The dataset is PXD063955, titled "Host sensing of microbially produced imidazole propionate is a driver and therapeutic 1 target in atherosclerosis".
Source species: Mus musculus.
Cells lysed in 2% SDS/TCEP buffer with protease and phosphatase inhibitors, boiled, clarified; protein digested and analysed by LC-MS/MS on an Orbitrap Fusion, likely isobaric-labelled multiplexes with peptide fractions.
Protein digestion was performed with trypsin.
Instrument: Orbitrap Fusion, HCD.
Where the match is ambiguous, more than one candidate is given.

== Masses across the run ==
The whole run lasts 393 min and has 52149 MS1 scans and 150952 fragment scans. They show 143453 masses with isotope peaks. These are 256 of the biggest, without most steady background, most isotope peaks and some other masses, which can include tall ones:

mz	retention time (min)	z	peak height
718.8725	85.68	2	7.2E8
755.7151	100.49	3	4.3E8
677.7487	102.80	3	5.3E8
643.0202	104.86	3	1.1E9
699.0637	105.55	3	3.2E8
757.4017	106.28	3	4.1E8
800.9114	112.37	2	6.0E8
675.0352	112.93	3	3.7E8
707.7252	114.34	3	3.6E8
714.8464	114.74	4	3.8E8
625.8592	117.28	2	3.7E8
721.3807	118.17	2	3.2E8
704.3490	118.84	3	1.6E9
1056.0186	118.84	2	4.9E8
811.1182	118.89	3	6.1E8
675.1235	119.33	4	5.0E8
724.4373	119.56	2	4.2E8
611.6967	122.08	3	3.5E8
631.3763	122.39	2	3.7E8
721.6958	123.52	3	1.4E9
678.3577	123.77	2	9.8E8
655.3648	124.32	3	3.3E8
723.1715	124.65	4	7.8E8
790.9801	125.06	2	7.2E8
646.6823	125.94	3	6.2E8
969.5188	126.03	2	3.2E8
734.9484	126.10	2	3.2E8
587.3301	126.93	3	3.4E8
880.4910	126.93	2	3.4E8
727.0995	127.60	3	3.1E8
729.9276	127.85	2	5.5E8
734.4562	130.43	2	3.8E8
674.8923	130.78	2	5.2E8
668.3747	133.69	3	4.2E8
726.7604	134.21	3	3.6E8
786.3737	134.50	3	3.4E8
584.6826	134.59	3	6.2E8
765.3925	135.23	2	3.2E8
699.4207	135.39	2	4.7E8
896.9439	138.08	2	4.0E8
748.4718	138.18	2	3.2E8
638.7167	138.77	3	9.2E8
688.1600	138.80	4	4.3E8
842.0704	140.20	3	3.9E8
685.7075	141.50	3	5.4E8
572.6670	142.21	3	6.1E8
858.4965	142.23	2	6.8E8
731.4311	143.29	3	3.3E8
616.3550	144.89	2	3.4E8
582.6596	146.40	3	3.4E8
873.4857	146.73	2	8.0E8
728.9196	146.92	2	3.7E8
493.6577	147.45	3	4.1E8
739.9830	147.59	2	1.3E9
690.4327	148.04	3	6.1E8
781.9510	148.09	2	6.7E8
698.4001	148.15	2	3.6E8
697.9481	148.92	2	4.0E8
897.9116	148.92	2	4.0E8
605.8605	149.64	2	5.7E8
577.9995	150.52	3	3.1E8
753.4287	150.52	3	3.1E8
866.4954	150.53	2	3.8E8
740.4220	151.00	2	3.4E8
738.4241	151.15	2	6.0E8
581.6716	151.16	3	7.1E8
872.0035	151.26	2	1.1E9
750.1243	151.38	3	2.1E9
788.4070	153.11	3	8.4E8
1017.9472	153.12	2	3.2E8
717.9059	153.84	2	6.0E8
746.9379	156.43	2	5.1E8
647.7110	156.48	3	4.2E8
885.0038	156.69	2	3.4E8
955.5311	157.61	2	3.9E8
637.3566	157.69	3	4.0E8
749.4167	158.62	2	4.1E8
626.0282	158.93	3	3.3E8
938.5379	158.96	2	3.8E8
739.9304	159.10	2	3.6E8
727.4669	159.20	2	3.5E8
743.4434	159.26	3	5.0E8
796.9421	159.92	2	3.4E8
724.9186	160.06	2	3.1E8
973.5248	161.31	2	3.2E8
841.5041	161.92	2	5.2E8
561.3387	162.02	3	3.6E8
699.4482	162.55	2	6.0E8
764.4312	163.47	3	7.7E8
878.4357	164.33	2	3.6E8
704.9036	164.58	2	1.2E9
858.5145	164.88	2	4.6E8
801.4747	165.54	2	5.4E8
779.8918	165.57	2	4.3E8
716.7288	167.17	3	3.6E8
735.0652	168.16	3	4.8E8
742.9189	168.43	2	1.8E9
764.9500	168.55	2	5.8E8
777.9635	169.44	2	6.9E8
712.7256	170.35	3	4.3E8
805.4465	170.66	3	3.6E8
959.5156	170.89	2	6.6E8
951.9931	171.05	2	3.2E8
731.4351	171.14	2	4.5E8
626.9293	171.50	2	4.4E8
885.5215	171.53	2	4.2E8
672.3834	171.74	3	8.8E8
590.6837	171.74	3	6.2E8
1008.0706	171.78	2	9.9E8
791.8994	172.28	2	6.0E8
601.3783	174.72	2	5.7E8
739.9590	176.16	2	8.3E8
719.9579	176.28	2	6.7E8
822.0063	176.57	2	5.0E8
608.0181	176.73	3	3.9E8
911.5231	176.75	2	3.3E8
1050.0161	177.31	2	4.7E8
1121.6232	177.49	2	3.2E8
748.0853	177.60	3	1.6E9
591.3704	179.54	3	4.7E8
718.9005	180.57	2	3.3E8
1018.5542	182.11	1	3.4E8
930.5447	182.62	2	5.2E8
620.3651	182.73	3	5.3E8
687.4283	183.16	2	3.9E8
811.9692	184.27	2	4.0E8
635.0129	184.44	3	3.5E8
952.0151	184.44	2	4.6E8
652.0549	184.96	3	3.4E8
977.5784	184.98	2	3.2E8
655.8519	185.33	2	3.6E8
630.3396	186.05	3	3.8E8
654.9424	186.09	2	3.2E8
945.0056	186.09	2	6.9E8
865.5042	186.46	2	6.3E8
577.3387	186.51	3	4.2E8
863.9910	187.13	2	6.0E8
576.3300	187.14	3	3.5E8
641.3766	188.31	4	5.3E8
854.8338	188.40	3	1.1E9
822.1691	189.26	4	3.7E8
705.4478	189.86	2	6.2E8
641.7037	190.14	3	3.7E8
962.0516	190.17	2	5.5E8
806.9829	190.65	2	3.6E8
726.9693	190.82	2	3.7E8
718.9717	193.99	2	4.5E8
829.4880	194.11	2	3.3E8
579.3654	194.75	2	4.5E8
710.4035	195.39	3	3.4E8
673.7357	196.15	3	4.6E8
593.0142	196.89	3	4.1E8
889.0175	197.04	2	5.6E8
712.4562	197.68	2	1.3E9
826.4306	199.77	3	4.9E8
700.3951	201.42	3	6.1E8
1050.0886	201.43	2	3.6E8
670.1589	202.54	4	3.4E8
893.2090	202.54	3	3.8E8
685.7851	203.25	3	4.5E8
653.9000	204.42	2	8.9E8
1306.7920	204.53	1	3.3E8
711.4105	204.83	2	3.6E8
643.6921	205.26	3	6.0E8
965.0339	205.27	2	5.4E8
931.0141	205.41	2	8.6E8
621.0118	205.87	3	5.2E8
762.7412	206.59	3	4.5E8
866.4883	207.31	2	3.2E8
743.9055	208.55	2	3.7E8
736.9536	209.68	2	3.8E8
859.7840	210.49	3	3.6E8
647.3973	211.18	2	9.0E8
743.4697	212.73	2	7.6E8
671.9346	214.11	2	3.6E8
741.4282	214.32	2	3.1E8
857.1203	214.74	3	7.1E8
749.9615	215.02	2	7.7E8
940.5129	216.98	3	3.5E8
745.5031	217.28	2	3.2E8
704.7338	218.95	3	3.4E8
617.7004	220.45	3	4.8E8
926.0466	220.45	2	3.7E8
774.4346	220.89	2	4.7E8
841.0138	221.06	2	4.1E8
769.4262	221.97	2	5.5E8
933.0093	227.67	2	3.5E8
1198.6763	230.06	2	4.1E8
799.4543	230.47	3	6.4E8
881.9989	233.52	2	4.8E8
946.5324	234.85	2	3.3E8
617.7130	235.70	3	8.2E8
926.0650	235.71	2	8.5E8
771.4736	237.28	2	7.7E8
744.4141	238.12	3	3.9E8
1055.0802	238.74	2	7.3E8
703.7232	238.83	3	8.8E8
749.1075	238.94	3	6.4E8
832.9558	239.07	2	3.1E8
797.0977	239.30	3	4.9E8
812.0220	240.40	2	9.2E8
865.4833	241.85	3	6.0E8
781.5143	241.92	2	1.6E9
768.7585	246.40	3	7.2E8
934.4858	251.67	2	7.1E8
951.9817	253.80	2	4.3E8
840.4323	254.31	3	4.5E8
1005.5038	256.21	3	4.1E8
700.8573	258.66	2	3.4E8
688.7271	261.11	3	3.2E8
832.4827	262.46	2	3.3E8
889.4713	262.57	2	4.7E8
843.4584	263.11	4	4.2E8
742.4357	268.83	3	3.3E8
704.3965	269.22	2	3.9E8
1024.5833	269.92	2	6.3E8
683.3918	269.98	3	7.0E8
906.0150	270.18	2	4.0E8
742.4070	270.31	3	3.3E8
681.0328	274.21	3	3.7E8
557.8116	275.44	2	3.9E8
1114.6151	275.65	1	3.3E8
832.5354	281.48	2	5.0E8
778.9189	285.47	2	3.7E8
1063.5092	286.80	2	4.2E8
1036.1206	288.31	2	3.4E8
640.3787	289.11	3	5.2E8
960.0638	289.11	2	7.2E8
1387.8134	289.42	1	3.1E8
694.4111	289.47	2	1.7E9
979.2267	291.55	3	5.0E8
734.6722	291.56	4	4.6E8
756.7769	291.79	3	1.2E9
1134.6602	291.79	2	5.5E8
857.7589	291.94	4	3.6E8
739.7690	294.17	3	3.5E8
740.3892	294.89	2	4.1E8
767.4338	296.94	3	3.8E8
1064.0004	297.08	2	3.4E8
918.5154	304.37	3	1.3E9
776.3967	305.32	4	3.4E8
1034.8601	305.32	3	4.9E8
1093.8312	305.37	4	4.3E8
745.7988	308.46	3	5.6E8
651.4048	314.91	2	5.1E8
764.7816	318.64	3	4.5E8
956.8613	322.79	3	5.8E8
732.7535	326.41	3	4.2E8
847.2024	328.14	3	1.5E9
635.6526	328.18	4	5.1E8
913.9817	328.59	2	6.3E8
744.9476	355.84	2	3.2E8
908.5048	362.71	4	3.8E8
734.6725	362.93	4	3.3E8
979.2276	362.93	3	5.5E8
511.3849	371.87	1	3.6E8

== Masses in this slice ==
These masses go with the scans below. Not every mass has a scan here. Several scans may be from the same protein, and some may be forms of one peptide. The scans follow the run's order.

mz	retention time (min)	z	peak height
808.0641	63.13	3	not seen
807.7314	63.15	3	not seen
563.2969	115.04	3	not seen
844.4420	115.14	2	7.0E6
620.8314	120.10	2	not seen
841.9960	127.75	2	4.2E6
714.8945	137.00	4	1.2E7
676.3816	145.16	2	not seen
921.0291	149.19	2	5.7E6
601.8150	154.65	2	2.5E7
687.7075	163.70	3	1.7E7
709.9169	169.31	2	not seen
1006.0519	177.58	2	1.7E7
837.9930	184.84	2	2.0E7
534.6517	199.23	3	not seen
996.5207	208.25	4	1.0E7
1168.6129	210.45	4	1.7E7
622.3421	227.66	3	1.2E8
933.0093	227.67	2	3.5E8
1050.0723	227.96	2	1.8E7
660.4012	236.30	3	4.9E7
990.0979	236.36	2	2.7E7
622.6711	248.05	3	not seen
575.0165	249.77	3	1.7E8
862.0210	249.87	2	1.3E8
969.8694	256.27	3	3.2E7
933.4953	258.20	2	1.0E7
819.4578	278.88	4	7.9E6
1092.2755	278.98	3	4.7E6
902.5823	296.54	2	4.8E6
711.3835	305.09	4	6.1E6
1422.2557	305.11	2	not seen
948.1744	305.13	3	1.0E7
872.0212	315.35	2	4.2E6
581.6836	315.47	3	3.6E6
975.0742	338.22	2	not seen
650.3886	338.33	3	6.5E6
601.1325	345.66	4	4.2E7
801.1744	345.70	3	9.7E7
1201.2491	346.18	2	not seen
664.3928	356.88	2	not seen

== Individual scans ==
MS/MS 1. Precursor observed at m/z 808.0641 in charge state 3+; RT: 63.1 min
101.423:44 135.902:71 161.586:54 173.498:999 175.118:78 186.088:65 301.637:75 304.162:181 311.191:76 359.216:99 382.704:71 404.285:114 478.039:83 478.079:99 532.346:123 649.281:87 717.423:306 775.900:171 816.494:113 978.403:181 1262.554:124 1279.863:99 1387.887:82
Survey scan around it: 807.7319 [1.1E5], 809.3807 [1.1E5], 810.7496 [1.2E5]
Assigned peaks: 175.118 is y(1), 304.162 is y(2), 404.285 is b(1), 532.346 is b(2), 649.281 is y(5), 717.423 is b(4), 816.494 is b(5), 978.403 is y(8), 1262.554 is y(11)
Possible peptides:
#1 (+304.21)-VQGQVSQQGQVEAEETDER selected as M+1 [probable, 85%]
#2 (+304.21)-VQGQVSQQ(+0.98)GQVEAEETDER [outside chance, 10%]
#3 (+304.21)-VQGQVSQ(+0.98)QGQVEAEETDER [outside chance, 5%]
The extra dalton could be deamidation or an isotope peak.

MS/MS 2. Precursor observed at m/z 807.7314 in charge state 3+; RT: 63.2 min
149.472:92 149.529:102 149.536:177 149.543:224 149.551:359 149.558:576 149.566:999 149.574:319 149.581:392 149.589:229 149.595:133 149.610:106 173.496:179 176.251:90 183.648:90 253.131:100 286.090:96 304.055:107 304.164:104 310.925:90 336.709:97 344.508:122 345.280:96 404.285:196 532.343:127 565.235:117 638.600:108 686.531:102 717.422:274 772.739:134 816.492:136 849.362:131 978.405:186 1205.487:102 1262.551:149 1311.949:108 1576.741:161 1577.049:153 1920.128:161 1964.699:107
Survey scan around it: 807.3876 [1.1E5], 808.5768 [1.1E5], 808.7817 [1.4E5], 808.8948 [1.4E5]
Assigned peaks: 304.164 is y(2), 404.285 is b(1), 532.343 is b(2), 717.422 is b(4), 816.492 is b(5), 849.362 is y(7), 978.405 is y(8), 1262.551 is y(11)
Possible peptides:
#1 (+304.21)-VQGQVSQQGQVEAEETDER [probable, 90%]

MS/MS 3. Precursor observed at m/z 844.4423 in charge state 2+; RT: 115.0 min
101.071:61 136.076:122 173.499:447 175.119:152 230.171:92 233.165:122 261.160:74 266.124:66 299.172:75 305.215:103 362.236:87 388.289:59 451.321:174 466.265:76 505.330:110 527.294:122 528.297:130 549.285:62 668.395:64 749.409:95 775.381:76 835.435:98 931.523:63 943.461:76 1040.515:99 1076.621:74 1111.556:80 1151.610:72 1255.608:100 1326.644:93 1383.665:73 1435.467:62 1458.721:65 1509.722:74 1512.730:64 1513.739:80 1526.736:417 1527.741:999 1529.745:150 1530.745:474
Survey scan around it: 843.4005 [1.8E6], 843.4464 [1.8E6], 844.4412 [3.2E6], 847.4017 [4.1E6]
Assigned peaks: 136.076 is imm(Y), 175.119 is y(1), 305.215 is whole tag, 362.236 is b(1), 749.409 is b(6), 835.435 is parent-18^2, 931.523 is b(8)-18, 1040.515 is y(10), 1111.556 is y(11), 1151.610 is b(10), 1255.608 is y(13), 1326.644 is y(14)
Possible peptides:
#1 (+304.21)-GAGSATLSMAYAGAR [secure, 99%]

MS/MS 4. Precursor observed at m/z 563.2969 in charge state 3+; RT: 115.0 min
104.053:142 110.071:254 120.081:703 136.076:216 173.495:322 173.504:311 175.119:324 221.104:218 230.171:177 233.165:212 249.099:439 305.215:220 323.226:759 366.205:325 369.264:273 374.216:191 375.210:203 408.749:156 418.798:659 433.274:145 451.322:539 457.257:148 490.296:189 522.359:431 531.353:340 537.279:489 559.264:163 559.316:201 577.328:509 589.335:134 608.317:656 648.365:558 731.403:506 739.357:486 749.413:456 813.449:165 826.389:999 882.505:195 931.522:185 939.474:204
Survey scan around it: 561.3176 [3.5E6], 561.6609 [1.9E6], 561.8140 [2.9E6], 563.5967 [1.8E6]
Assigned peaks: 104.053 is imm(M), 136.076 is imm(Y), 175.119 is y(1), 305.215 is whole tag, 374.216 is y(4), 433.274 is b(2), 490.296 is b(3), 537.279 is y(5), 559.316 is b(4)-18, 577.328 is b(4), 608.317 is y(6), 648.365 is b(5), 731.403 is b(6)-18, 739.357 is y(7), 749.413 is b(6), 826.389 is y(8), 931.522 is b(8)-18, 939.474 is y(9)
Possible peptides:
#1 (+304.21)-GAGSATLSMAYAGAR [secure, 99%]

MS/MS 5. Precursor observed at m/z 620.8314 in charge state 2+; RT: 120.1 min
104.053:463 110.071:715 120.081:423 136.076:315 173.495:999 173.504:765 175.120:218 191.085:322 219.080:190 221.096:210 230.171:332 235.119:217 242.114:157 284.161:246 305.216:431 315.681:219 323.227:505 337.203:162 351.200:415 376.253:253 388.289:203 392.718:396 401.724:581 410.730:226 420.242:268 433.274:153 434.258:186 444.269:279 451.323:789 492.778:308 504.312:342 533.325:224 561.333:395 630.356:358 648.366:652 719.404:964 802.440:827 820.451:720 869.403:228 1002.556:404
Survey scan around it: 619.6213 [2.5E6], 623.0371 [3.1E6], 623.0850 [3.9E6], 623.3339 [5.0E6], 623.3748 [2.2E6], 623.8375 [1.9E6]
Assigned peaks: 104.053 is imm(M), 221.096 is y(2), 305.216 is whole tag, 376.253 is b(1), 433.274 is b(2), 504.312 is b(3), 561.333 is b(4), 630.356 is b(5)-18, 648.366 is b(5), 719.404 is b(6), 802.440 is b(7)-18, 820.451 is b(7), 1002.556 is b(9)-18
Possible peptides:
#1 (+304.21)-AGAGSATLSMA [secure, 99%]

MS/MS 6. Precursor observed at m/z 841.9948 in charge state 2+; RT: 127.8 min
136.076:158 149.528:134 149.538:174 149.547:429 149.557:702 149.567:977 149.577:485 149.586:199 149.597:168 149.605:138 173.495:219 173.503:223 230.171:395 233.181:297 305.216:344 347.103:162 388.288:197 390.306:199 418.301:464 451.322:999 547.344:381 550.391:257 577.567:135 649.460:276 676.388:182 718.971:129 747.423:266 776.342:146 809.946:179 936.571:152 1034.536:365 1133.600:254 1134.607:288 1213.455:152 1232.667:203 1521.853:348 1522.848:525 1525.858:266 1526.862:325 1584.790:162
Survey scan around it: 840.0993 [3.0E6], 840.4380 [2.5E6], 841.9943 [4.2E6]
Assigned peaks: 305.216 is whole tag, 390.306 is a(1), 418.301 is b(1), 451.322 is y(1), 547.344 is b(2), 550.391 is y(2), 649.460 is y(3), 676.388 is b(3), 747.423 is b(4), 936.571 is y(6), 1034.536 is b(7), 1133.600 is b(8), 1134.607 is b(8) isotope, 1232.667 is b(9)
Possible peptides:
#1 (+304.21)-IQ(+0.98)EAGTEVVK(+304.21) [secure, 99%]

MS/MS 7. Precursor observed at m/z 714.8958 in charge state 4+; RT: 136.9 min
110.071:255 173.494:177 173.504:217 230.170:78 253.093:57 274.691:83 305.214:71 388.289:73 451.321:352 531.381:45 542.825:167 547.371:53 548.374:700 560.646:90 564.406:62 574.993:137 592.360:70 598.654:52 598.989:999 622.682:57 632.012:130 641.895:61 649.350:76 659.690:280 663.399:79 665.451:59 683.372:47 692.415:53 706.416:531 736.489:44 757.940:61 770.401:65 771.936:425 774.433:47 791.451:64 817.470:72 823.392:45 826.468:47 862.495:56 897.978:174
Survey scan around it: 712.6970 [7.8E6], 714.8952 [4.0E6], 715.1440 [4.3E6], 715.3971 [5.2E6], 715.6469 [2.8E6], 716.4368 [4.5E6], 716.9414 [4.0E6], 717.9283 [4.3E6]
Assigned peaks: 110.071 is imm(H), 253.093 is HD internal, 274.691 is y(2)^2, 305.214 is whole tag, 451.321 is y(1), 542.825 is b(7)^2, 548.374 is y(2), 560.646 is b(12)^3, 592.360 is b(8)^2, 598.989 is b(13)^3, 632.012 is b(14)^3, 641.895 is b(9)^2, 663.399 is y(3), 706.416 is b(10)^2, 770.401 is b(18)^3, 771.936 is b(11)^2, 774.433 is y(4)-17, 862.495 is y(5), 897.978 is b(13)^2
Possible peptides:
#1 (+304.21)-QLVARPDVVEMHDVTAQDPK(+304.21) [secure, 99%]

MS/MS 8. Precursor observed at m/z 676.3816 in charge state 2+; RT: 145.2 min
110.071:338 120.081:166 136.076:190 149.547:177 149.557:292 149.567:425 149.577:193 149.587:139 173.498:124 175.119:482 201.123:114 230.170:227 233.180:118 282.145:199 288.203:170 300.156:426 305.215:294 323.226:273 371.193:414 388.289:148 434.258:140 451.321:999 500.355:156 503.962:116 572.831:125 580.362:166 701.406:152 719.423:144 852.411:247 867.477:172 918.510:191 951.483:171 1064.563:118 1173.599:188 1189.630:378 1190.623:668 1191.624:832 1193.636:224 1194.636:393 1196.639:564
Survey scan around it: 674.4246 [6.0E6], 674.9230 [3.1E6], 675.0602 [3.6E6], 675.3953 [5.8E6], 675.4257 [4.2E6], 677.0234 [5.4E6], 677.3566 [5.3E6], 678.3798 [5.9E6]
Assigned peaks: 175.119 is y(1), 288.203 is y(2), 305.215 is whole tag, 434.258 is b(1), 500.355 is y(4), 852.411 is b(5), 918.510 is y(8), 951.483 is b(6), 1064.563 is b(7)
Possible peptides:
#1 (+304.21)-EMASEVLLR [secure, 99%]

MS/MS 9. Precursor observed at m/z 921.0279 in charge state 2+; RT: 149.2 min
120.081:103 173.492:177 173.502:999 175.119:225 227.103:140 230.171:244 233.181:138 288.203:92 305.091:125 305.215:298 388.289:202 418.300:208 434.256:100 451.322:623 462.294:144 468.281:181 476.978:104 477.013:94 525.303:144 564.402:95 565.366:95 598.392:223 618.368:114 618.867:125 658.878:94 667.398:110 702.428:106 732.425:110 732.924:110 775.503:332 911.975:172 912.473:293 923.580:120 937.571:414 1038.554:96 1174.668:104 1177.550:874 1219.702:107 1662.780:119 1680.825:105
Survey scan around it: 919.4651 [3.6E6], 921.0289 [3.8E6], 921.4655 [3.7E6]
Assigned peaks: 305.215 is whole tag, 451.322 is y(1), 468.281 is b(1), 525.303 is b(2), 564.402 is y(2), 658.878 is y(9)^2, 775.503 is y(4), 1219.702 is y(8)
Possible peptides:
#1 (+304.21)-YGPPPSYPNLK(+304.21) [probable, 90%]

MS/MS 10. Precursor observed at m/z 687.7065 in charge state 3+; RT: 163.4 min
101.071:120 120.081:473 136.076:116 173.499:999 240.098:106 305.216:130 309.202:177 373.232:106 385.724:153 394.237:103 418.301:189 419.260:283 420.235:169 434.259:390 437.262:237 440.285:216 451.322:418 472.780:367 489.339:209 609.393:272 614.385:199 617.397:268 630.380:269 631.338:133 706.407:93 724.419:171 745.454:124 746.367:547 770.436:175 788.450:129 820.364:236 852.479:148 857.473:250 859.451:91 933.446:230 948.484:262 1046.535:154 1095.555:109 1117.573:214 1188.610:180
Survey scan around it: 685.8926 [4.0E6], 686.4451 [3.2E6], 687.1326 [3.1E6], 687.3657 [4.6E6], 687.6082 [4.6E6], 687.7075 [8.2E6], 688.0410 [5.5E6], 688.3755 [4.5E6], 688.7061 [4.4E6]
Assigned peaks: 101.071 is imm(Q), 305.216 is whole tag, 418.301 is b(1), 489.339 is b(2), 617.397 is b(3), 745.454 is b(4), 820.364 is y(6), 933.446 is y(7), 1046.535 is y(8), 1117.573 is y(9), 1188.610 is y(10)
Possible peptides:
#1 (+304.21)-LAQQQAALLMQQEER [secure, 99%]
Another precursor seems to contribute: (+304.21)-EPVGTC(+57.02)FLQDGTK(+304.21) (3+, m/z 687.37): 451.322 is y(1), 609.393 is y(3), 630.380 is b(3), 724.419 is y(4), 788.450 is b(5), 852.479 is y(5), 948.484 is b(6), 1095.555 is b(7)

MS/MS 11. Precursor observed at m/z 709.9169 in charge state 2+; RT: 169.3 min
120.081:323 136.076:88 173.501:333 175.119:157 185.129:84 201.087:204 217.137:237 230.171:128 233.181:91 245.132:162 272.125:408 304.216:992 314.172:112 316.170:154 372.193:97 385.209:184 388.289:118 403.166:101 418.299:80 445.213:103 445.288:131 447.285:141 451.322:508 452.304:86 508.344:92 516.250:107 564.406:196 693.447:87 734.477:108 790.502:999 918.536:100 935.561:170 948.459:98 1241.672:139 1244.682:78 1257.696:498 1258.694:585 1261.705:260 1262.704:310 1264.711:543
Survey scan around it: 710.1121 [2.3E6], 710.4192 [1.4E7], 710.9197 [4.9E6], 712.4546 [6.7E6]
Assigned peaks: 217.137 is a(2), 245.132 is b(2), 272.125 is AEA internal, 314.172 is IAE internal, 316.170 is b(3), 385.209 is IAEA internal, 445.213 is b(4), 451.322 is y(1), 516.250 is b(5), 564.406 is y(2), 693.447 is y(3), 790.502 is y(4)
Possible peptides:
#1 MIAEAIPELK(+304.21) [secure, 99%]

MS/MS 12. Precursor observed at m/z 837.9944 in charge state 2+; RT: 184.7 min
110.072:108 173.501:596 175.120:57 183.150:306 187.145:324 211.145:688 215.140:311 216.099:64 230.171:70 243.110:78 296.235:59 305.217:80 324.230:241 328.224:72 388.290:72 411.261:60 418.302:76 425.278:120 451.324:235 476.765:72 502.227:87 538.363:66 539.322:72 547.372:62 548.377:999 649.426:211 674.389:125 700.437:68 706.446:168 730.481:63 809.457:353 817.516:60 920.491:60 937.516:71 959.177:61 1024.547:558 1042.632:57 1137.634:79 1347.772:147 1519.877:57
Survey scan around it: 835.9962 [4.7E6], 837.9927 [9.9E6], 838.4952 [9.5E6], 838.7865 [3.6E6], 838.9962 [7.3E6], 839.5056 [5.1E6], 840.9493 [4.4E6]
Assigned peaks: 183.150 is IP-28 internal, 187.145 is a(2), 211.145 is IP internal, 215.140 is b(2), 216.099 is SQ internal, 305.217 is whole tag, 324.230 is IIP internal, 328.224 is b(3), 411.261 is PLIS internal, 425.278 is b(4), 451.324 is y(1), 538.363 is b(5), 539.322 is PLISQ internal, 548.377 is y(2), 649.426 is y(3), 674.389 is y(9)^2, 809.457 is y(4), 920.491 is y(5)-17, 937.516 is y(5), 1024.547 is y(6), 1137.634 is y(7), 1347.772 is y(9)
Possible peptides:
#1 TIIPLISQC(+57.02)TPK(+304.21) [secure, 99%]

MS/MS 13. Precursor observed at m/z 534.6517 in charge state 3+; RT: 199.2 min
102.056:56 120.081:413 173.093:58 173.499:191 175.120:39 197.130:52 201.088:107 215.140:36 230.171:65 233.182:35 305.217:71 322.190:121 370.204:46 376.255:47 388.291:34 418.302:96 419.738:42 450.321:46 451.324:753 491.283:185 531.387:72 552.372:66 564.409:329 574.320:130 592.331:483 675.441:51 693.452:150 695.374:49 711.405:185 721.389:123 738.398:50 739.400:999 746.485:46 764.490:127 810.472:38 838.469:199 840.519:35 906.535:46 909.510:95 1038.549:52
Assigned peaks: 102.056 is imm(E), 120.081 is imm(F), 173.093 is AE-28 internal, 201.088 is AE internal, 305.217 is whole tag, 376.255 is b(1), 451.324 is y(1), 491.283 is b(2), 564.409 is y(2), 574.320 is b(3)-18, 592.331 is b(3), 675.441 is y(3)-18, 693.452 is y(3), 711.405 is a(4), 721.389 is b(4)-18, 739.400 is b(4), 746.485 is y(4)-18, 764.490 is y(4), 810.472 is a(5), 838.469 is b(5), 909.510 is b(6), 1038.549 is b(7)
Possible peptides:
#1 (+304.21)-AN(+0.98)TFVAELK(+304.21) [secure, 99%]

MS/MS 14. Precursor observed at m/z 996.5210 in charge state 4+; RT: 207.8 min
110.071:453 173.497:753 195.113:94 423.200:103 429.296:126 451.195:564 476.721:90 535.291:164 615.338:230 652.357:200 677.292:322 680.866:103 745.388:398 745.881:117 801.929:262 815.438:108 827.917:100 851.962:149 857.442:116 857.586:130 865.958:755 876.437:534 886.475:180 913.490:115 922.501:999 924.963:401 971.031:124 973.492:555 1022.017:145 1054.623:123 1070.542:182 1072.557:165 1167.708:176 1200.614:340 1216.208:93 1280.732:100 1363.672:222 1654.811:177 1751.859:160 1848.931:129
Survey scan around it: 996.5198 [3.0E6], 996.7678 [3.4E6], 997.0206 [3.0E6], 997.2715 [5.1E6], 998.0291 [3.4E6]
Assigned peaks: 110.071 is imm(H), 195.113 is PP internal, 423.200 is a(4), 451.195 is b(4), 615.338 is b(14)^3, 652.357 is b(9)^2, 677.292 is b(6), 680.866 is b(10)^2, 745.388 is b(11)^2, 801.929 is b(12)^2, 815.438 is y(7), 827.917 is y(15)^2, 857.442 is b(13)-17^2, 865.958 is b(13)^2, 876.437 is y(16)^2, 886.475 is y(8), 913.490 is b(14)-18^2, 922.501 is b(14)^2, 924.963 is y(17)^2, 971.031 is b(15)^2, 973.492 is y(18)^2, 1022.017 is y(19)^2, 1070.542 is y(20)^2, 1072.557 is y(9), 1200.614 is y(11), 1363.672 is y(12), 1654.811 is y(15), 1751.859 is y(16), 1848.931 is y(17)
Possible peptides:
#1 (+42.01)-AAEHPEPPK(+304.21)GELQLPPPPPPGHYGAWAAQELQAR [secure, 99%]

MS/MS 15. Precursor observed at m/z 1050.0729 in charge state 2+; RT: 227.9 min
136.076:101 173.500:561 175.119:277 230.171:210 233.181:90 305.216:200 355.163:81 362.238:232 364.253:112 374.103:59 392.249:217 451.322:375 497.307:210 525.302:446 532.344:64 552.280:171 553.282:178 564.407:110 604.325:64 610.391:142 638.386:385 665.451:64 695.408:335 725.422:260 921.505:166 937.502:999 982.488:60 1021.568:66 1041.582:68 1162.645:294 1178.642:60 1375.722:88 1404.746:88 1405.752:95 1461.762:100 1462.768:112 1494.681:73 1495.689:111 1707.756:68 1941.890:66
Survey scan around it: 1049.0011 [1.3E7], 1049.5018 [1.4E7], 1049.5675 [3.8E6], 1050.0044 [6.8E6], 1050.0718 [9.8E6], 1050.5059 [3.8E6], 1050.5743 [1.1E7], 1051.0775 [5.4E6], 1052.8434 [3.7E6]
Assigned peaks: no ion series assigned
Possible peptides: unknown

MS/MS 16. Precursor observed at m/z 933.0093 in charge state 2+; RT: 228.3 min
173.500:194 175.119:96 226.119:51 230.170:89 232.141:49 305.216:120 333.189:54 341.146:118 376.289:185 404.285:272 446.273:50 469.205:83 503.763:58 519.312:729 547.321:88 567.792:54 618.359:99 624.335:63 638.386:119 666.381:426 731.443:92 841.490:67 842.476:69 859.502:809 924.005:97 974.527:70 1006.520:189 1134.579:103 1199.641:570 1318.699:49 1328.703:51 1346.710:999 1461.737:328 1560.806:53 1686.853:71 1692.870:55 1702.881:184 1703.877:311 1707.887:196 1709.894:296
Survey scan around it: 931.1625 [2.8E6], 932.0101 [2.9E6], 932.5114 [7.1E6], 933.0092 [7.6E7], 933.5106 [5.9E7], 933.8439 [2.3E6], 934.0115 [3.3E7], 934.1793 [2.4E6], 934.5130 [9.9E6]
Assigned peaks: 175.119 is y(1), 226.119 is PQ internal, 232.141 is y(2), 305.216 is whole tag, 333.189 is y(3), 341.146 is PQD internal, 376.289 is a(1), 404.285 is b(1), 446.273 is y(4), 469.205 is PQDQ internal, 519.312 is b(2), 547.321 is y(5), 618.359 is y(6), 638.386 is a(3), 666.381 is b(3), 731.443 is y(7), 841.490 is y(8)-18, 842.476 is y(8)-17, 859.502 is y(8), 924.005 is parent-18^2, 974.527 is y(9), 1006.520 is b(6), 1134.579 is b(7), 1199.641 is y(11), 1318.699 is b(9), 1328.703 is y(12)-18, 1346.710 is y(12), 1461.737 is y(13)
Possible peptides:
#1 (+304.21)-VDFPQDQLATLTGR [secure, 99%]

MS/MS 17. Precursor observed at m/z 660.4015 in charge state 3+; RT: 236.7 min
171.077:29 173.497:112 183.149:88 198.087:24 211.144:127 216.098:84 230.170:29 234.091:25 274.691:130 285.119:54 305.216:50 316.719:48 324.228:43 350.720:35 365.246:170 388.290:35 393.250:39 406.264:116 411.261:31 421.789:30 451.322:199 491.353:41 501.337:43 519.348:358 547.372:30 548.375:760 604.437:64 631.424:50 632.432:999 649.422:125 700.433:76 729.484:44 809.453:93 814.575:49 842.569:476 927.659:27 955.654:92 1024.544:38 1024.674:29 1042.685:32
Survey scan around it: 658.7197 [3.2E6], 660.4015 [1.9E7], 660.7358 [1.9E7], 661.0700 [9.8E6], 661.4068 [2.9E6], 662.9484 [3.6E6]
Against scan 12, the neutral mass is about 304.21 Da heavier. Recurring here: that scan's y(1), y(2), y(3), y(4) and y(6). Shifted by that mass: that scan's b(2) to 519.348, b(3) to 632.432, b(4) to 729.484, b(5) to 842.569.
Assigned peaks: 183.149 is IP-28 internal, 198.087 is SQ-18 internal, 211.144 is IP internal, 216.098 is SQ internal, 274.691 is y(2)^2, 305.216 is whole tag, 324.228 is IIP internal, 406.264 is b(1), 411.261 is PLIS internal, 451.322 is y(1), 491.353 is a(2), 501.337 is b(2)-18, 519.348 is b(2), 548.375 is y(2), 604.437 is a(3), 632.432 is b(3), 649.422 is y(3), 729.484 is b(4), 809.453 is y(4), 814.575 is a(5), 842.569 is b(5), 927.659 is a(6), 955.654 is b(6), 1024.544 is y(6), 1024.674 is b(7)-18, 1042.685 is b(7)
Possible peptides:
#1 (+304.21)-TIIPLISQC(+57.02)TPK(+304.21) [secure, 99%]

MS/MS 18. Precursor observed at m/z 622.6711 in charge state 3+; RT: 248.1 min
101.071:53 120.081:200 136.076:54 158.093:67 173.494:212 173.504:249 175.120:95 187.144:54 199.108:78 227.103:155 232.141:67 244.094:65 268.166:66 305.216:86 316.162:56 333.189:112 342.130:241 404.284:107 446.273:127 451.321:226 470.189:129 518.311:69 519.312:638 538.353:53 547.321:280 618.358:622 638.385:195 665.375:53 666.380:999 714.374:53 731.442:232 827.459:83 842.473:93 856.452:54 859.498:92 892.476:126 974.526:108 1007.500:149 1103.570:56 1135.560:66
Relative to scan 16, the neutral mass is about 0.99 Da heavier. Recurring here: that scan's y(2), y(3), y(4), y(5), y(6), y(7), y(8) and y(9). Moved by the same mass: that scan's b(6) to 1007.500, b(7) to 1135.560.
Assigned peaks: 101.071 is imm(Q), 120.081 is imm(F), 158.093 is y(1)-17, 175.120 is y(1), 199.108 is PQ(+0.98)-28 internal, 227.103 is PQ(+0.98) internal, 232.141 is y(2), 244.094 is DQ internal, 305.216 is whole tag, 316.162 is y(3)-17, 333.189 is y(3), 342.130 is PQ(+0.98)D internal, 404.284 is b(1), 446.273 is y(4), 470.189 is PQ(+0.98)DQ internal, 519.312 is b(2), 547.321 is y(5), 618.358 is y(6), 638.385 is a(3), 666.380 is b(3), 731.442 is y(7), 842.473 is y(8)-17, 859.498 is y(8), 892.476 is b(5), 974.526 is y(9), 1007.500 is b(6), 1103.570 is y(10), 1135.560 is b(7)
Possible peptides:
#1 (+304.21)-VDFPQ(+0.98)DQLATLTGR [secure, 99%]

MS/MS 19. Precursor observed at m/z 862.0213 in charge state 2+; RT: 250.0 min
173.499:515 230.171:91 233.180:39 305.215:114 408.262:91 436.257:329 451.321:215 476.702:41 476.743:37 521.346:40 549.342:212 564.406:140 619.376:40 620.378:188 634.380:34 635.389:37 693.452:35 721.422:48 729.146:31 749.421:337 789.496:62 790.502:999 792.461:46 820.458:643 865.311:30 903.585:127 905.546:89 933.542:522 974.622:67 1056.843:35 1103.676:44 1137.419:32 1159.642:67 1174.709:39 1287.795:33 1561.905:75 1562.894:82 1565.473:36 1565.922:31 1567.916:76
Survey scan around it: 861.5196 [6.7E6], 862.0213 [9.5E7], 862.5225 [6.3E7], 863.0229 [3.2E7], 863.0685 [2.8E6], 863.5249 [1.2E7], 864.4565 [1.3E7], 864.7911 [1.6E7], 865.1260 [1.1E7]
Compared with scan 11, the neutral mass is about 304.21 Da heavier. Recurring here: that scan's y(1), y(2), y(3) and y(4). Moved by the same mass: that scan's b(2) to 549.342, b(3) to 620.378, b(4) to 749.421, b(5) to 820.458.
Assigned peaks: 305.215 is whole tag, 408.262 is a(1), 436.257 is b(1), 451.321 is y(1), 521.346 is a(2), 549.342 is b(2), 564.406 is y(2), 620.378 is b(3), 635.389 is y(9)-18^2, 693.452 is y(3), 721.422 is a(4), 749.421 is b(4), 790.502 is y(4), 792.461 is a(5), 820.458 is b(5), 903.585 is y(5), 905.546 is a(6), 933.542 is b(6), 974.622 is y(6), 1103.676 is y(7), 1159.642 is b(8), 1174.709 is y(8), 1287.795 is y(9)
Possible peptides:
#1 (+304.21)-MIAEAIPELK(+304.21) [secure, 99%]

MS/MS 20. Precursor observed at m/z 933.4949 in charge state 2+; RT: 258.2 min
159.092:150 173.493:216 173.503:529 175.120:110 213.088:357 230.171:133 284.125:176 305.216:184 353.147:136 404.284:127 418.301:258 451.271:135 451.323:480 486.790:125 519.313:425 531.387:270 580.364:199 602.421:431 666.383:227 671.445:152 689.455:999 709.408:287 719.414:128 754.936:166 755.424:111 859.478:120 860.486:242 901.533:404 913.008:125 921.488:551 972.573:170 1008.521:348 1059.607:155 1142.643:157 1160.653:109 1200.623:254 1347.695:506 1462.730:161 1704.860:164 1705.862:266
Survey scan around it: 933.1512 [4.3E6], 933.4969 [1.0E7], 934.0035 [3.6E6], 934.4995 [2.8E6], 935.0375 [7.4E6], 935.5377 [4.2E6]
Same neutral mass as scan 18, at another charge, but 10 min later. A modification may sit on another residue here, which would move the fragments between the two sites. Shared peaks include scan 18's b(1), b(2), b(3) and y(1).
Assigned peaks: 175.120 is y(1), 305.216 is whole tag, 404.284 is b(1), 519.313 is b(2), 666.383 is b(3), 860.486 is y(8), 1200.623 is y(11), 1347.695 is y(12), 1462.730 is y(13)
Possible peptides:
#1 (+304.21)-VDFPQDQ(+0.98)LATLTGR [uncertain, 55%]

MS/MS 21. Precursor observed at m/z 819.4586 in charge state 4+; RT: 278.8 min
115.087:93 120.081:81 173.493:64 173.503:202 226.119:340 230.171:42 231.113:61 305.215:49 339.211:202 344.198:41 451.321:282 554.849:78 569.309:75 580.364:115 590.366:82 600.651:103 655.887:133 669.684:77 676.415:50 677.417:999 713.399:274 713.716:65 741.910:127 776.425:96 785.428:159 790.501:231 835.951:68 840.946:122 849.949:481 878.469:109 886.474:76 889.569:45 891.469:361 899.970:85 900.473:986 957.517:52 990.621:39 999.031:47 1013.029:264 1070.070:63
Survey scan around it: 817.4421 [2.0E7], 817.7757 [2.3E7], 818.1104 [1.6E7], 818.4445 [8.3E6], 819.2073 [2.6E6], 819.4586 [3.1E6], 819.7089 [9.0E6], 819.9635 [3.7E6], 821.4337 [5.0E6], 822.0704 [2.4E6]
Assigned peaks: 120.081 is imm(F), 226.119 is PQ internal, 305.215 is whole tag, 339.211 is y(3)^2, 451.321 is y(1), 554.849 is b(4)^2, 580.364 is y(2), 590.366 is b(5)^2, 655.887 is b(6)^2, 677.417 is y(3), 713.399 is b(7)^2, 741.910 is b(8)^2, 776.425 is b(9)-18^2, 785.428 is b(9)^2, 790.501 is y(4), 840.946 is b(10)-18^2, 849.949 is b(10)^2, 889.569 is y(5), 891.469 is b(11)-18^2, 900.473 is b(11)^2, 990.621 is y(6), 1013.029 is b(13)^2
Possible peptides:
#1 (+304.21)-K(+304.21)IEEAMDGSETPQLFTVLPEK(+304.21) [secure, 99%]

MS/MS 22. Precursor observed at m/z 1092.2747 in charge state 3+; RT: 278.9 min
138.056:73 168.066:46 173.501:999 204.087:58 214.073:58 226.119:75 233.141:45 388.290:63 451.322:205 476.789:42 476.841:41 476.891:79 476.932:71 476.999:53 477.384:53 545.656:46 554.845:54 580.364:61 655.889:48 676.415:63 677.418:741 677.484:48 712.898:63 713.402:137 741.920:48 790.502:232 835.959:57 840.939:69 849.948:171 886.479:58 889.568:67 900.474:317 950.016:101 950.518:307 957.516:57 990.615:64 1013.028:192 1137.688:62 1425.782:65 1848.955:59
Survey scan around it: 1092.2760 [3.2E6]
Same neutral mass as scan 21, in a different charge state and at about the same time. Recurring here: scan 21's b(11)^2, b(13)^2, y(1), y(2), y(3), y(4), y(5) and y(6).
Assigned peaks: 226.119 is PQ internal, 451.322 is y(1), 554.845 is b(4)^2, 580.364 is y(2), 655.889 is b(6)^2, 677.418 is y(3), 713.402 is b(7)^2, 741.920 is b(8)^2, 790.502 is y(4), 840.939 is b(10)-18^2, 849.948 is b(10)^2, 889.568 is y(5), 900.474 is b(11)^2, 990.615 is y(6), 1013.028 is b(13)^2, 1137.688 is y(7), 1425.782 is b(7)
Possible peptides:
#1 (+304.21)-K(+304.21)IEEAMDGSETPQLFTVLPEK(+304.21) [secure, 99%]

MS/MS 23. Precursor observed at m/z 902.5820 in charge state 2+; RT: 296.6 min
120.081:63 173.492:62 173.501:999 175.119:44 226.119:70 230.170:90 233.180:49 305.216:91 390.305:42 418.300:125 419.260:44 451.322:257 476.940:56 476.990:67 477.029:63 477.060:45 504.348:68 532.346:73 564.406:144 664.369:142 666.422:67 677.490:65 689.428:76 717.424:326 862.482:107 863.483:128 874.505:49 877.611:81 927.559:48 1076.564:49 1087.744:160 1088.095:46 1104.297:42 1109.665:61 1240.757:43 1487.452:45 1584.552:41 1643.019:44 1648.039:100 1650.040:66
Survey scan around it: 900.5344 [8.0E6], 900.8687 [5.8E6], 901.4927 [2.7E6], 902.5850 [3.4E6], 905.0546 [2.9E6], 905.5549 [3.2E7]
Assigned peaks: 305.216 is whole tag, 419.260 is b(2), 451.322 is y(1), 504.348 is a(3), 532.346 is b(3), 564.406 is y(2), 677.490 is y(3), 689.428 is a(5), 717.424 is b(5), 877.611 is y(5), 927.559 is b(7), 1087.744 is y(7), 1109.665 is b(9)-18, 1240.757 is b(10)
Possible peptides:
#1 (+304.21)-GGIGQPLSLLLK(+304.21) [secure, 99%]

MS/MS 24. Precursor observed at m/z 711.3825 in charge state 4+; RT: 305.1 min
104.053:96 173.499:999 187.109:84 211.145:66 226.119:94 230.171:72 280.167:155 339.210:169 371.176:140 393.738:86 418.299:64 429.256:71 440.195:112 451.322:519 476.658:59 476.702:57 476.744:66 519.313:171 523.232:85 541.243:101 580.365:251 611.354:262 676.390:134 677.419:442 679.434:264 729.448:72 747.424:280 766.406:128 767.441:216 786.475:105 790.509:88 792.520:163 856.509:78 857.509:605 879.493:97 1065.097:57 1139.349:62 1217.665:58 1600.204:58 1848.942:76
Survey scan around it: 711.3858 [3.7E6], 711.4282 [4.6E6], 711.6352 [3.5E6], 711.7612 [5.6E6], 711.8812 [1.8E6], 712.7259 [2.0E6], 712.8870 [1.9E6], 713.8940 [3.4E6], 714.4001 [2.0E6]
Relative to scan 22, the neutral mass is about 432.30 Da lighter. Shared peaks include that scan's y(1), y(2), y(3) and y(4).
Assigned peaks: 104.053 is imm(M), 339.210 is y(3)^2, 418.299 is b(1), 451.322 is y(1), 580.365 is y(2), 676.390 is b(3), 677.419 is y(3), 729.448 is y(10)-18^2, 747.424 is b(4), 790.509 is y(4)
Possible peptides:
#1 (+304.21)-IEEAMDGSETPQLFTVLPEK(+304.21) [probable, 90%]
Another precursor seems to contribute: (+304.21)-DVPLGAPLC(+57.02)IIVEK(+304.21) (3+, m/z 711.43): 519.313 is b(2), 679.434 is y(3), 786.475 is b(5), 792.520 is y(4), 857.509 is b(6)

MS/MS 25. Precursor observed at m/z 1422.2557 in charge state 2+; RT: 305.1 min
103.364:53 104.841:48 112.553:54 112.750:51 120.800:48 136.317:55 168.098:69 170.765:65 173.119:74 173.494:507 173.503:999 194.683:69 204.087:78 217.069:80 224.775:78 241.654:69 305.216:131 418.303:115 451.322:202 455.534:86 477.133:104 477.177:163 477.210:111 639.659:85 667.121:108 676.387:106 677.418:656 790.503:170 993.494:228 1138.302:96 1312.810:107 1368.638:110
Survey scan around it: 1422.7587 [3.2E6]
Assigned peaks: 305.216 is whole tag, 418.303 is b(1), 451.322 is y(1), 676.387 is b(3), 677.418 is y(3), 790.503 is y(4), 993.494 is b(6)
Possible peptides:
#1 (+304.21)-IEEAMDGSETPQLFTVLPEK(+304.21) selected as M+1 [probable, 85%]

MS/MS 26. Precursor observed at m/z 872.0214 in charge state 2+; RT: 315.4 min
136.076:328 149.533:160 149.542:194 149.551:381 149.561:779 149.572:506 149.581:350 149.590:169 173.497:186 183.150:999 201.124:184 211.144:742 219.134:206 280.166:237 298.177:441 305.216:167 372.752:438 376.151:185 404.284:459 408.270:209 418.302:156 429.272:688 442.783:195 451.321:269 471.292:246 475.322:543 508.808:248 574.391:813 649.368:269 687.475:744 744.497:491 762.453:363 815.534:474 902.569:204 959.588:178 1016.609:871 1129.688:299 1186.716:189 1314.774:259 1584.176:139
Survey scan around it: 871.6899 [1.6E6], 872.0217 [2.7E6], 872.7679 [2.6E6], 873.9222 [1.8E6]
Assigned peaks: 183.150 is PL-28 internal, 201.124 is y(2)-18, 211.144 is PL internal, 219.134 is y(2), 280.166 is PLS-18 internal, 298.177 is PLS internal, 305.216 is whole tag, 404.284 is b(1), 429.272 is y(4), 475.322 is b(2), 574.391 is b(3), 687.475 is b(4), 744.497 is b(5), 815.534 is b(6), 902.569 is b(7), 959.588 is b(8), 1016.609 is b(9), 1129.688 is b(10), 1186.716 is b(11), 1314.774 is b(12)
Possible peptides:
#1 (+304.21)-VAVLGASGGIGQPLSL [secure, 99%]

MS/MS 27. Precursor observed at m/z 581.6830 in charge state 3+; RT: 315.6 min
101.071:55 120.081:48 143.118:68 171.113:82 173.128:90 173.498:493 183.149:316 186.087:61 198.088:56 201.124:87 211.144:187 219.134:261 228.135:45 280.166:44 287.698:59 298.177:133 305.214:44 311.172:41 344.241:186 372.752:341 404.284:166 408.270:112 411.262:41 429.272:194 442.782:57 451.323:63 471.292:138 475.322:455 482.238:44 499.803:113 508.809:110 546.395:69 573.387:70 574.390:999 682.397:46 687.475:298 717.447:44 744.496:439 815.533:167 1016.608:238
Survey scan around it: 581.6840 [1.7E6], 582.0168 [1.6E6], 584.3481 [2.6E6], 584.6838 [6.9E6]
The same neutral mass as scan 26, at another charge and at about the same time. Shared peaks include scan 26's b(2), b(3), b(4), b(5), b(6), b(9), y(2) and y(4).
Assigned peaks: 101.071 is imm(Q), 143.118 is AV-28 internal, 171.113 is AV internal, 183.149 is PL-28 internal, 186.087 is GQ internal, 201.124 is y(2)-18, 211.144 is PL internal, 219.134 is y(2), 228.135 is GGI internal, 280.166 is PLS-18 internal, 298.177 is PLS internal, 305.214 is whole tag, 404.284 is b(1), 411.262 is y(4)-18, 429.272 is y(4), 475.322 is b(2), 546.395 is a(3), 574.390 is b(3), 687.475 is b(4), 744.496 is b(5), 815.533 is b(6), 1016.608 is b(9)
Possible peptides:
#1 (+304.21)-VAVLGASGGIGQPLSL [secure, 99%]

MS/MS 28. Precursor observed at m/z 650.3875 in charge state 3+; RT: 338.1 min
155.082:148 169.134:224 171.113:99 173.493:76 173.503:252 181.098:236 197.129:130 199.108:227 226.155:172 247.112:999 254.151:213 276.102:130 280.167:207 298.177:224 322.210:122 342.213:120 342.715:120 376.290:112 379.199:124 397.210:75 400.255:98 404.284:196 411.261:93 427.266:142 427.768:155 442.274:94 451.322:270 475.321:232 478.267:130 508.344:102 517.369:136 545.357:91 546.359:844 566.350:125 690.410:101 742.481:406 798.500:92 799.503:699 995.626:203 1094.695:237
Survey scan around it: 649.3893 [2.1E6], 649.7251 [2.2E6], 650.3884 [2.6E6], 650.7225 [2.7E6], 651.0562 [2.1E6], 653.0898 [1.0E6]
Assigned peaks: 155.082 is GP internal, 169.134 is PV-28 internal, 171.113 is PT-28 internal, 181.098 is PT-18 internal, 197.129 is PV internal, 199.108 is PT internal, 247.112 is y(2), 254.151 is PVG internal, 280.167 is VPT-18 internal, 298.177 is VPT internal, 376.290 is a(1), 397.210 is PTPT internal, 404.284 is b(1), 411.261 is PTVL internal, 475.321 is b(2), 546.359 is b(3), 742.481 is b(5), 799.503 is b(6), 995.626 is b(8), 1094.695 is b(9)
Possible peptides:
#1 (+304.21)-VAAPVGPVVPTPTVLPM [secure, 99%]

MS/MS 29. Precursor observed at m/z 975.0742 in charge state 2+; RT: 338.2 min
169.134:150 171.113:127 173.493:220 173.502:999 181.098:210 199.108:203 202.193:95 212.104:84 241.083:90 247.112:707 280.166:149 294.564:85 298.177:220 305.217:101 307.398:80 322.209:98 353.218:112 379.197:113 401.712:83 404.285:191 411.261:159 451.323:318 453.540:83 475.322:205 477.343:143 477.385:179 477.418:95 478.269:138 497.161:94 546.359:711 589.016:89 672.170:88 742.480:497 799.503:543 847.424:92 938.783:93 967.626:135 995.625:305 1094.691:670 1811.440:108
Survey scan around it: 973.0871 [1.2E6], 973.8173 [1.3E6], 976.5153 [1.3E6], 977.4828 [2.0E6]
Same neutral mass as scan 28, at another charge and at about the same time. The peaks in common include that scan's b(1), b(2), b(3), b(5), b(6), b(8), b(9) and y(2).
Assigned peaks: 171.113 is PT-28 internal, 181.098 is PT-18 internal, 199.108 is PT internal, 247.112 is y(2), 280.166 is VPT-18 internal, 298.177 is VPT internal, 305.217 is whole tag, 353.218 is VGPV internal, 404.285 is b(1), 411.261 is PTVL internal, 475.322 is b(2), 546.359 is b(3), 742.480 is b(5), 799.503 is b(6), 967.626 is a(8), 995.625 is b(8), 1094.691 is b(9)
Possible peptides:
#1 (+304.21)-VAAPVGPVVPTPTVLPM [secure, 99%]

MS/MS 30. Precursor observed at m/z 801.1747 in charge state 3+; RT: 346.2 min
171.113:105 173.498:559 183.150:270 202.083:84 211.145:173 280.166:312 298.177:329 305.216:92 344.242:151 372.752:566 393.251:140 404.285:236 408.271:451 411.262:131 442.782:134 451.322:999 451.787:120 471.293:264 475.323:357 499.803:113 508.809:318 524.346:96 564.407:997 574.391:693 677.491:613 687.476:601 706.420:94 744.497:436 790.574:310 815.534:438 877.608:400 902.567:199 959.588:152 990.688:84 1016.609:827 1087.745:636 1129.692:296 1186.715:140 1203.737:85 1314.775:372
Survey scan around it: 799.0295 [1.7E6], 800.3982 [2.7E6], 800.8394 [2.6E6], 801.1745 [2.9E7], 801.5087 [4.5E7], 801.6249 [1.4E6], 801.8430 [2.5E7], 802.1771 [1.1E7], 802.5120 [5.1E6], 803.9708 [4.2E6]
Compared with scan 23, the neutral mass is about 597.35 Da heavier. Shared peaks include scan 23's y(1), y(2), y(3), y(5) and y(7). Shifted by that mass: scan 23's b(2) to 1016.609 (b(9) here), b(3) to 1129.692 (b(10) here), b(5) to 1314.775 (b(12) here).
Assigned peaks: 171.113 is AV internal, 183.150 is PL-28 internal, 202.083 is SGG internal, 211.145 is PL internal, 280.166 is PLS-18 internal, 298.177 is PLS internal, 305.216 is whole tag, 404.285 is b(1), 411.262 is PLSL internal, 451.322 is y(1), 475.323 is b(2), 524.346 is PLSLL internal, 564.407 is y(2), 574.391 is b(3), 677.491 is y(3), 687.476 is b(4), 744.497 is b(5), 790.574 is y(4), 815.534 is b(6), 877.608 is y(5), 902.567 is b(7), 959.588 is b(8), 990.688 is y(6), 1016.609 is b(9), 1087.745 is y(7), 1129.692 is b(10), 1186.715 is b(11), 1314.775 is b(12)
Possible peptides:
#1 (+304.21)-VAVLGASGGIGQPLSLLLK(+304.21) [secure, 99%]

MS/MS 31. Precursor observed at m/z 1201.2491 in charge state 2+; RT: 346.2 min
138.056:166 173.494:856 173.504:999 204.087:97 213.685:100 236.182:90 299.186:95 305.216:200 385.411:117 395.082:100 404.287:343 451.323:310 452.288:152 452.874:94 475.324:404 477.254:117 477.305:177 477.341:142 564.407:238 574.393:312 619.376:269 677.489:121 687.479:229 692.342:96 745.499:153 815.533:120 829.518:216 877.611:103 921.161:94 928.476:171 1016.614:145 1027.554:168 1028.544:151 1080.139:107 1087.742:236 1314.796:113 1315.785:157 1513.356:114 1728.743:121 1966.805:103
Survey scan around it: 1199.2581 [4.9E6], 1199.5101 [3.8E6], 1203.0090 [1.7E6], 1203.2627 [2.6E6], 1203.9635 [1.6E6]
The same neutral mass as scan 30, at another charge and at about the same time. The peaks in common include that scan's b(4), b(6), b(9), y(1), y(2), y(3), y(5) and y(7).
Assigned peaks: 305.216 is whole tag, 404.287 is b(1), 451.323 is y(1), 475.324 is b(2), 564.407 is y(2), 574.393 is b(3), 677.489 is y(3), 687.479 is b(4), 815.533 is b(6), 829.518 is y(14)^2, 877.611 is y(5), 1016.614 is b(9), 1087.742 is y(7)
Possible peptides:
#1 (+304.21)-VAVLGASGGIGQPLSLLLK(+304.21) [probable, 90%]

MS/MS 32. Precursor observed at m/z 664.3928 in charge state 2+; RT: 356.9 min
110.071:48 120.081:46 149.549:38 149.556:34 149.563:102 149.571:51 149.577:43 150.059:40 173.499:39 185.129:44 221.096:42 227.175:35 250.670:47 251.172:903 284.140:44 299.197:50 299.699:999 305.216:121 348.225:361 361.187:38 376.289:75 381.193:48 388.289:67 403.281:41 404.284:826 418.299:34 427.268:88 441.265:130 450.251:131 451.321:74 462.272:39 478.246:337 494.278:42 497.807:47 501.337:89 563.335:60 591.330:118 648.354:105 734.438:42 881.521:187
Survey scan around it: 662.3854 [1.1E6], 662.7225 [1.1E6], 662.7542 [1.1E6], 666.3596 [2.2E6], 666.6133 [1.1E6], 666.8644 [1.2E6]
Assigned peaks: 150.059 is y(1), 221.096 is y(2), 305.216 is whole tag, 376.289 is a(1), 381.193 is PPW internal, 404.284 is b(1), 478.246 is PPPW internal, 494.278 is PPWL internal, 501.337 is b(2), 591.330 is PPPWL internal, 881.521 is b(5)
Possible peptides:
#1 (+304.21)-VPPPWLIAM [secure, 99%]

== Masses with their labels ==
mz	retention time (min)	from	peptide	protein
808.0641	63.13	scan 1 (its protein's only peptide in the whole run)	(+304.21)-VQGQVSQQGQVEAEETDER selected as M+1	Leng1 (rests on one peptide)
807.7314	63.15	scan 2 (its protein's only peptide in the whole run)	(+304.21)-VQGQVSQQGQVEAEETDER	Leng1 (rests on one peptide)
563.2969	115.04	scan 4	(+304.21)-GAGSATLSMAYAGAR	Mdh2
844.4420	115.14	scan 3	(+304.21)-GAGSATLSMAYAGAR	Mdh2
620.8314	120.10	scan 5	(+304.21)-AGAGSATLSMA	Mdh2
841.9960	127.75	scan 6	(+304.21)-IQ(+0.98)EAGTEVVK(+304.21)	Mdh2
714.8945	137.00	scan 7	(+304.21)-QLVARPDVVEMHDVTAQDPK(+304.21)	Sf3b2
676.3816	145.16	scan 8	(+304.21)-EMASEVLLR	Dffa (or a close relative)
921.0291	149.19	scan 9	(+304.21)-YGPPPSYPNLK(+304.21)	Sf3b2
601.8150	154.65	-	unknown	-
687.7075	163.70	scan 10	(+304.21)-LAQQQAALLMQQEER	Sf3b2
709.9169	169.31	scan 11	MIAEAIPELK(+304.21)	Mdh2
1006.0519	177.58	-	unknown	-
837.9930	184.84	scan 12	TIIPLISQC(+57.02)TPK(+304.21)	Mdh2
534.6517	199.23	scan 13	(+304.21)-AN(+0.98)TFVAELK(+304.21)	Mdh2
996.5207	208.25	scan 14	(+42.01)-AAEHPEPPK(+304.21)GELQLPPPPPPGHYGAWAAQELQAR	Sf3b2
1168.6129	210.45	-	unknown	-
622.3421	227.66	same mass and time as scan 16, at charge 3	(+304.21)-VDFPQDQLATLTGR	Mdh2
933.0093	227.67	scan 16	(+304.21)-VDFPQDQLATLTGR	Mdh2
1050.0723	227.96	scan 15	unknown	-
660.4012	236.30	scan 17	(+304.21)-TIIPLISQC(+57.02)TPK(+304.21)	Mdh2
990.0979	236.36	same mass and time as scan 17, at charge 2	(+304.21)-TIIPLISQC(+57.02)TPK(+304.21)	Mdh2
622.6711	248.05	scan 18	(+304.21)-VDFPQ(+0.98)DQLATLTGR	Mdh2
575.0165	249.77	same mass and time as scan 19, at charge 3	(+304.21)-MIAEAIPELK(+304.21)	Mdh2
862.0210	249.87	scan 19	(+304.21)-MIAEAIPELK(+304.21)	Mdh2
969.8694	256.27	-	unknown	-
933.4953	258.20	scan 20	(+304.21)-VDFPQDQ(+0.98)LATLTGR (uncertain)	Mdh2, if the peptide is right
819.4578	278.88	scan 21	(+304.21)-K(+304.21)IEEAMDGSETPQLFTVLPEK(+304.21)	Sf3b2
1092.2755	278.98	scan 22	(+304.21)-K(+304.21)IEEAMDGSETPQLFTVLPEK(+304.21)	Sf3b2
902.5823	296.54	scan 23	(+304.21)-GGIGQPLSLLLK(+304.21)	Mdh2
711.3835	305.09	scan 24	(+304.21)-IEEAMDGSETPQLFTVLPEK(+304.21)	Sf3b2
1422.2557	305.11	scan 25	(+304.21)-IEEAMDGSETPQLFTVLPEK(+304.21) selected as M+1	Sf3b2
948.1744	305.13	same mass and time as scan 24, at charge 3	(+304.21)-IEEAMDGSETPQLFTVLPEK(+304.21)	Sf3b2
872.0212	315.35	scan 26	(+304.21)-VAVLGASGGIGQPLSL	Mdh2
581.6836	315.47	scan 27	(+304.21)-VAVLGASGGIGQPLSL	Mdh2
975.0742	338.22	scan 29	(+304.21)-VAAPVGPVVPTPTVLPM	Sf3b2
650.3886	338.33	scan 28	(+304.21)-VAAPVGPVVPTPTVLPM	Sf3b2
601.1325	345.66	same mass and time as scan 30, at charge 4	(+304.21)-VAVLGASGGIGQPLSLLLK(+304.21)	Mdh2
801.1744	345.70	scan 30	(+304.21)-VAVLGASGGIGQPLSLLLK(+304.21)	Mdh2
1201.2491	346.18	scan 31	(+304.21)-VAVLGASGGIGQPLSLLLK(+304.21)	Mdh2
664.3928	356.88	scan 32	(+304.21)-VPPPWLIAM	Sf3b2

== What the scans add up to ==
- Scans 3, 4, 5, 6, 11, 12, 13, 16, 17, 18, 19, 23, 26, 27, 30 and 31: 10 peptides of Malate dehydrogenase, mitochondrial (Mdh2, P08249). These scans cover residues 27-45, 177-185, 204-239, 242-257 and 315-324 of its 338 residues. Scan 20 may belong here too.
- Scans 7, 9, 10, 14, 21, 22, 24, 25, 28, 29 and 32: 8 peptides of Splicing factor 3B subunit 2 (Sf3b2, Q3UJB0). These scans cover residues 2-35, 149-163, 206-222, 450-469, 611-619, 622-632 and 753-773 of its 878 residues.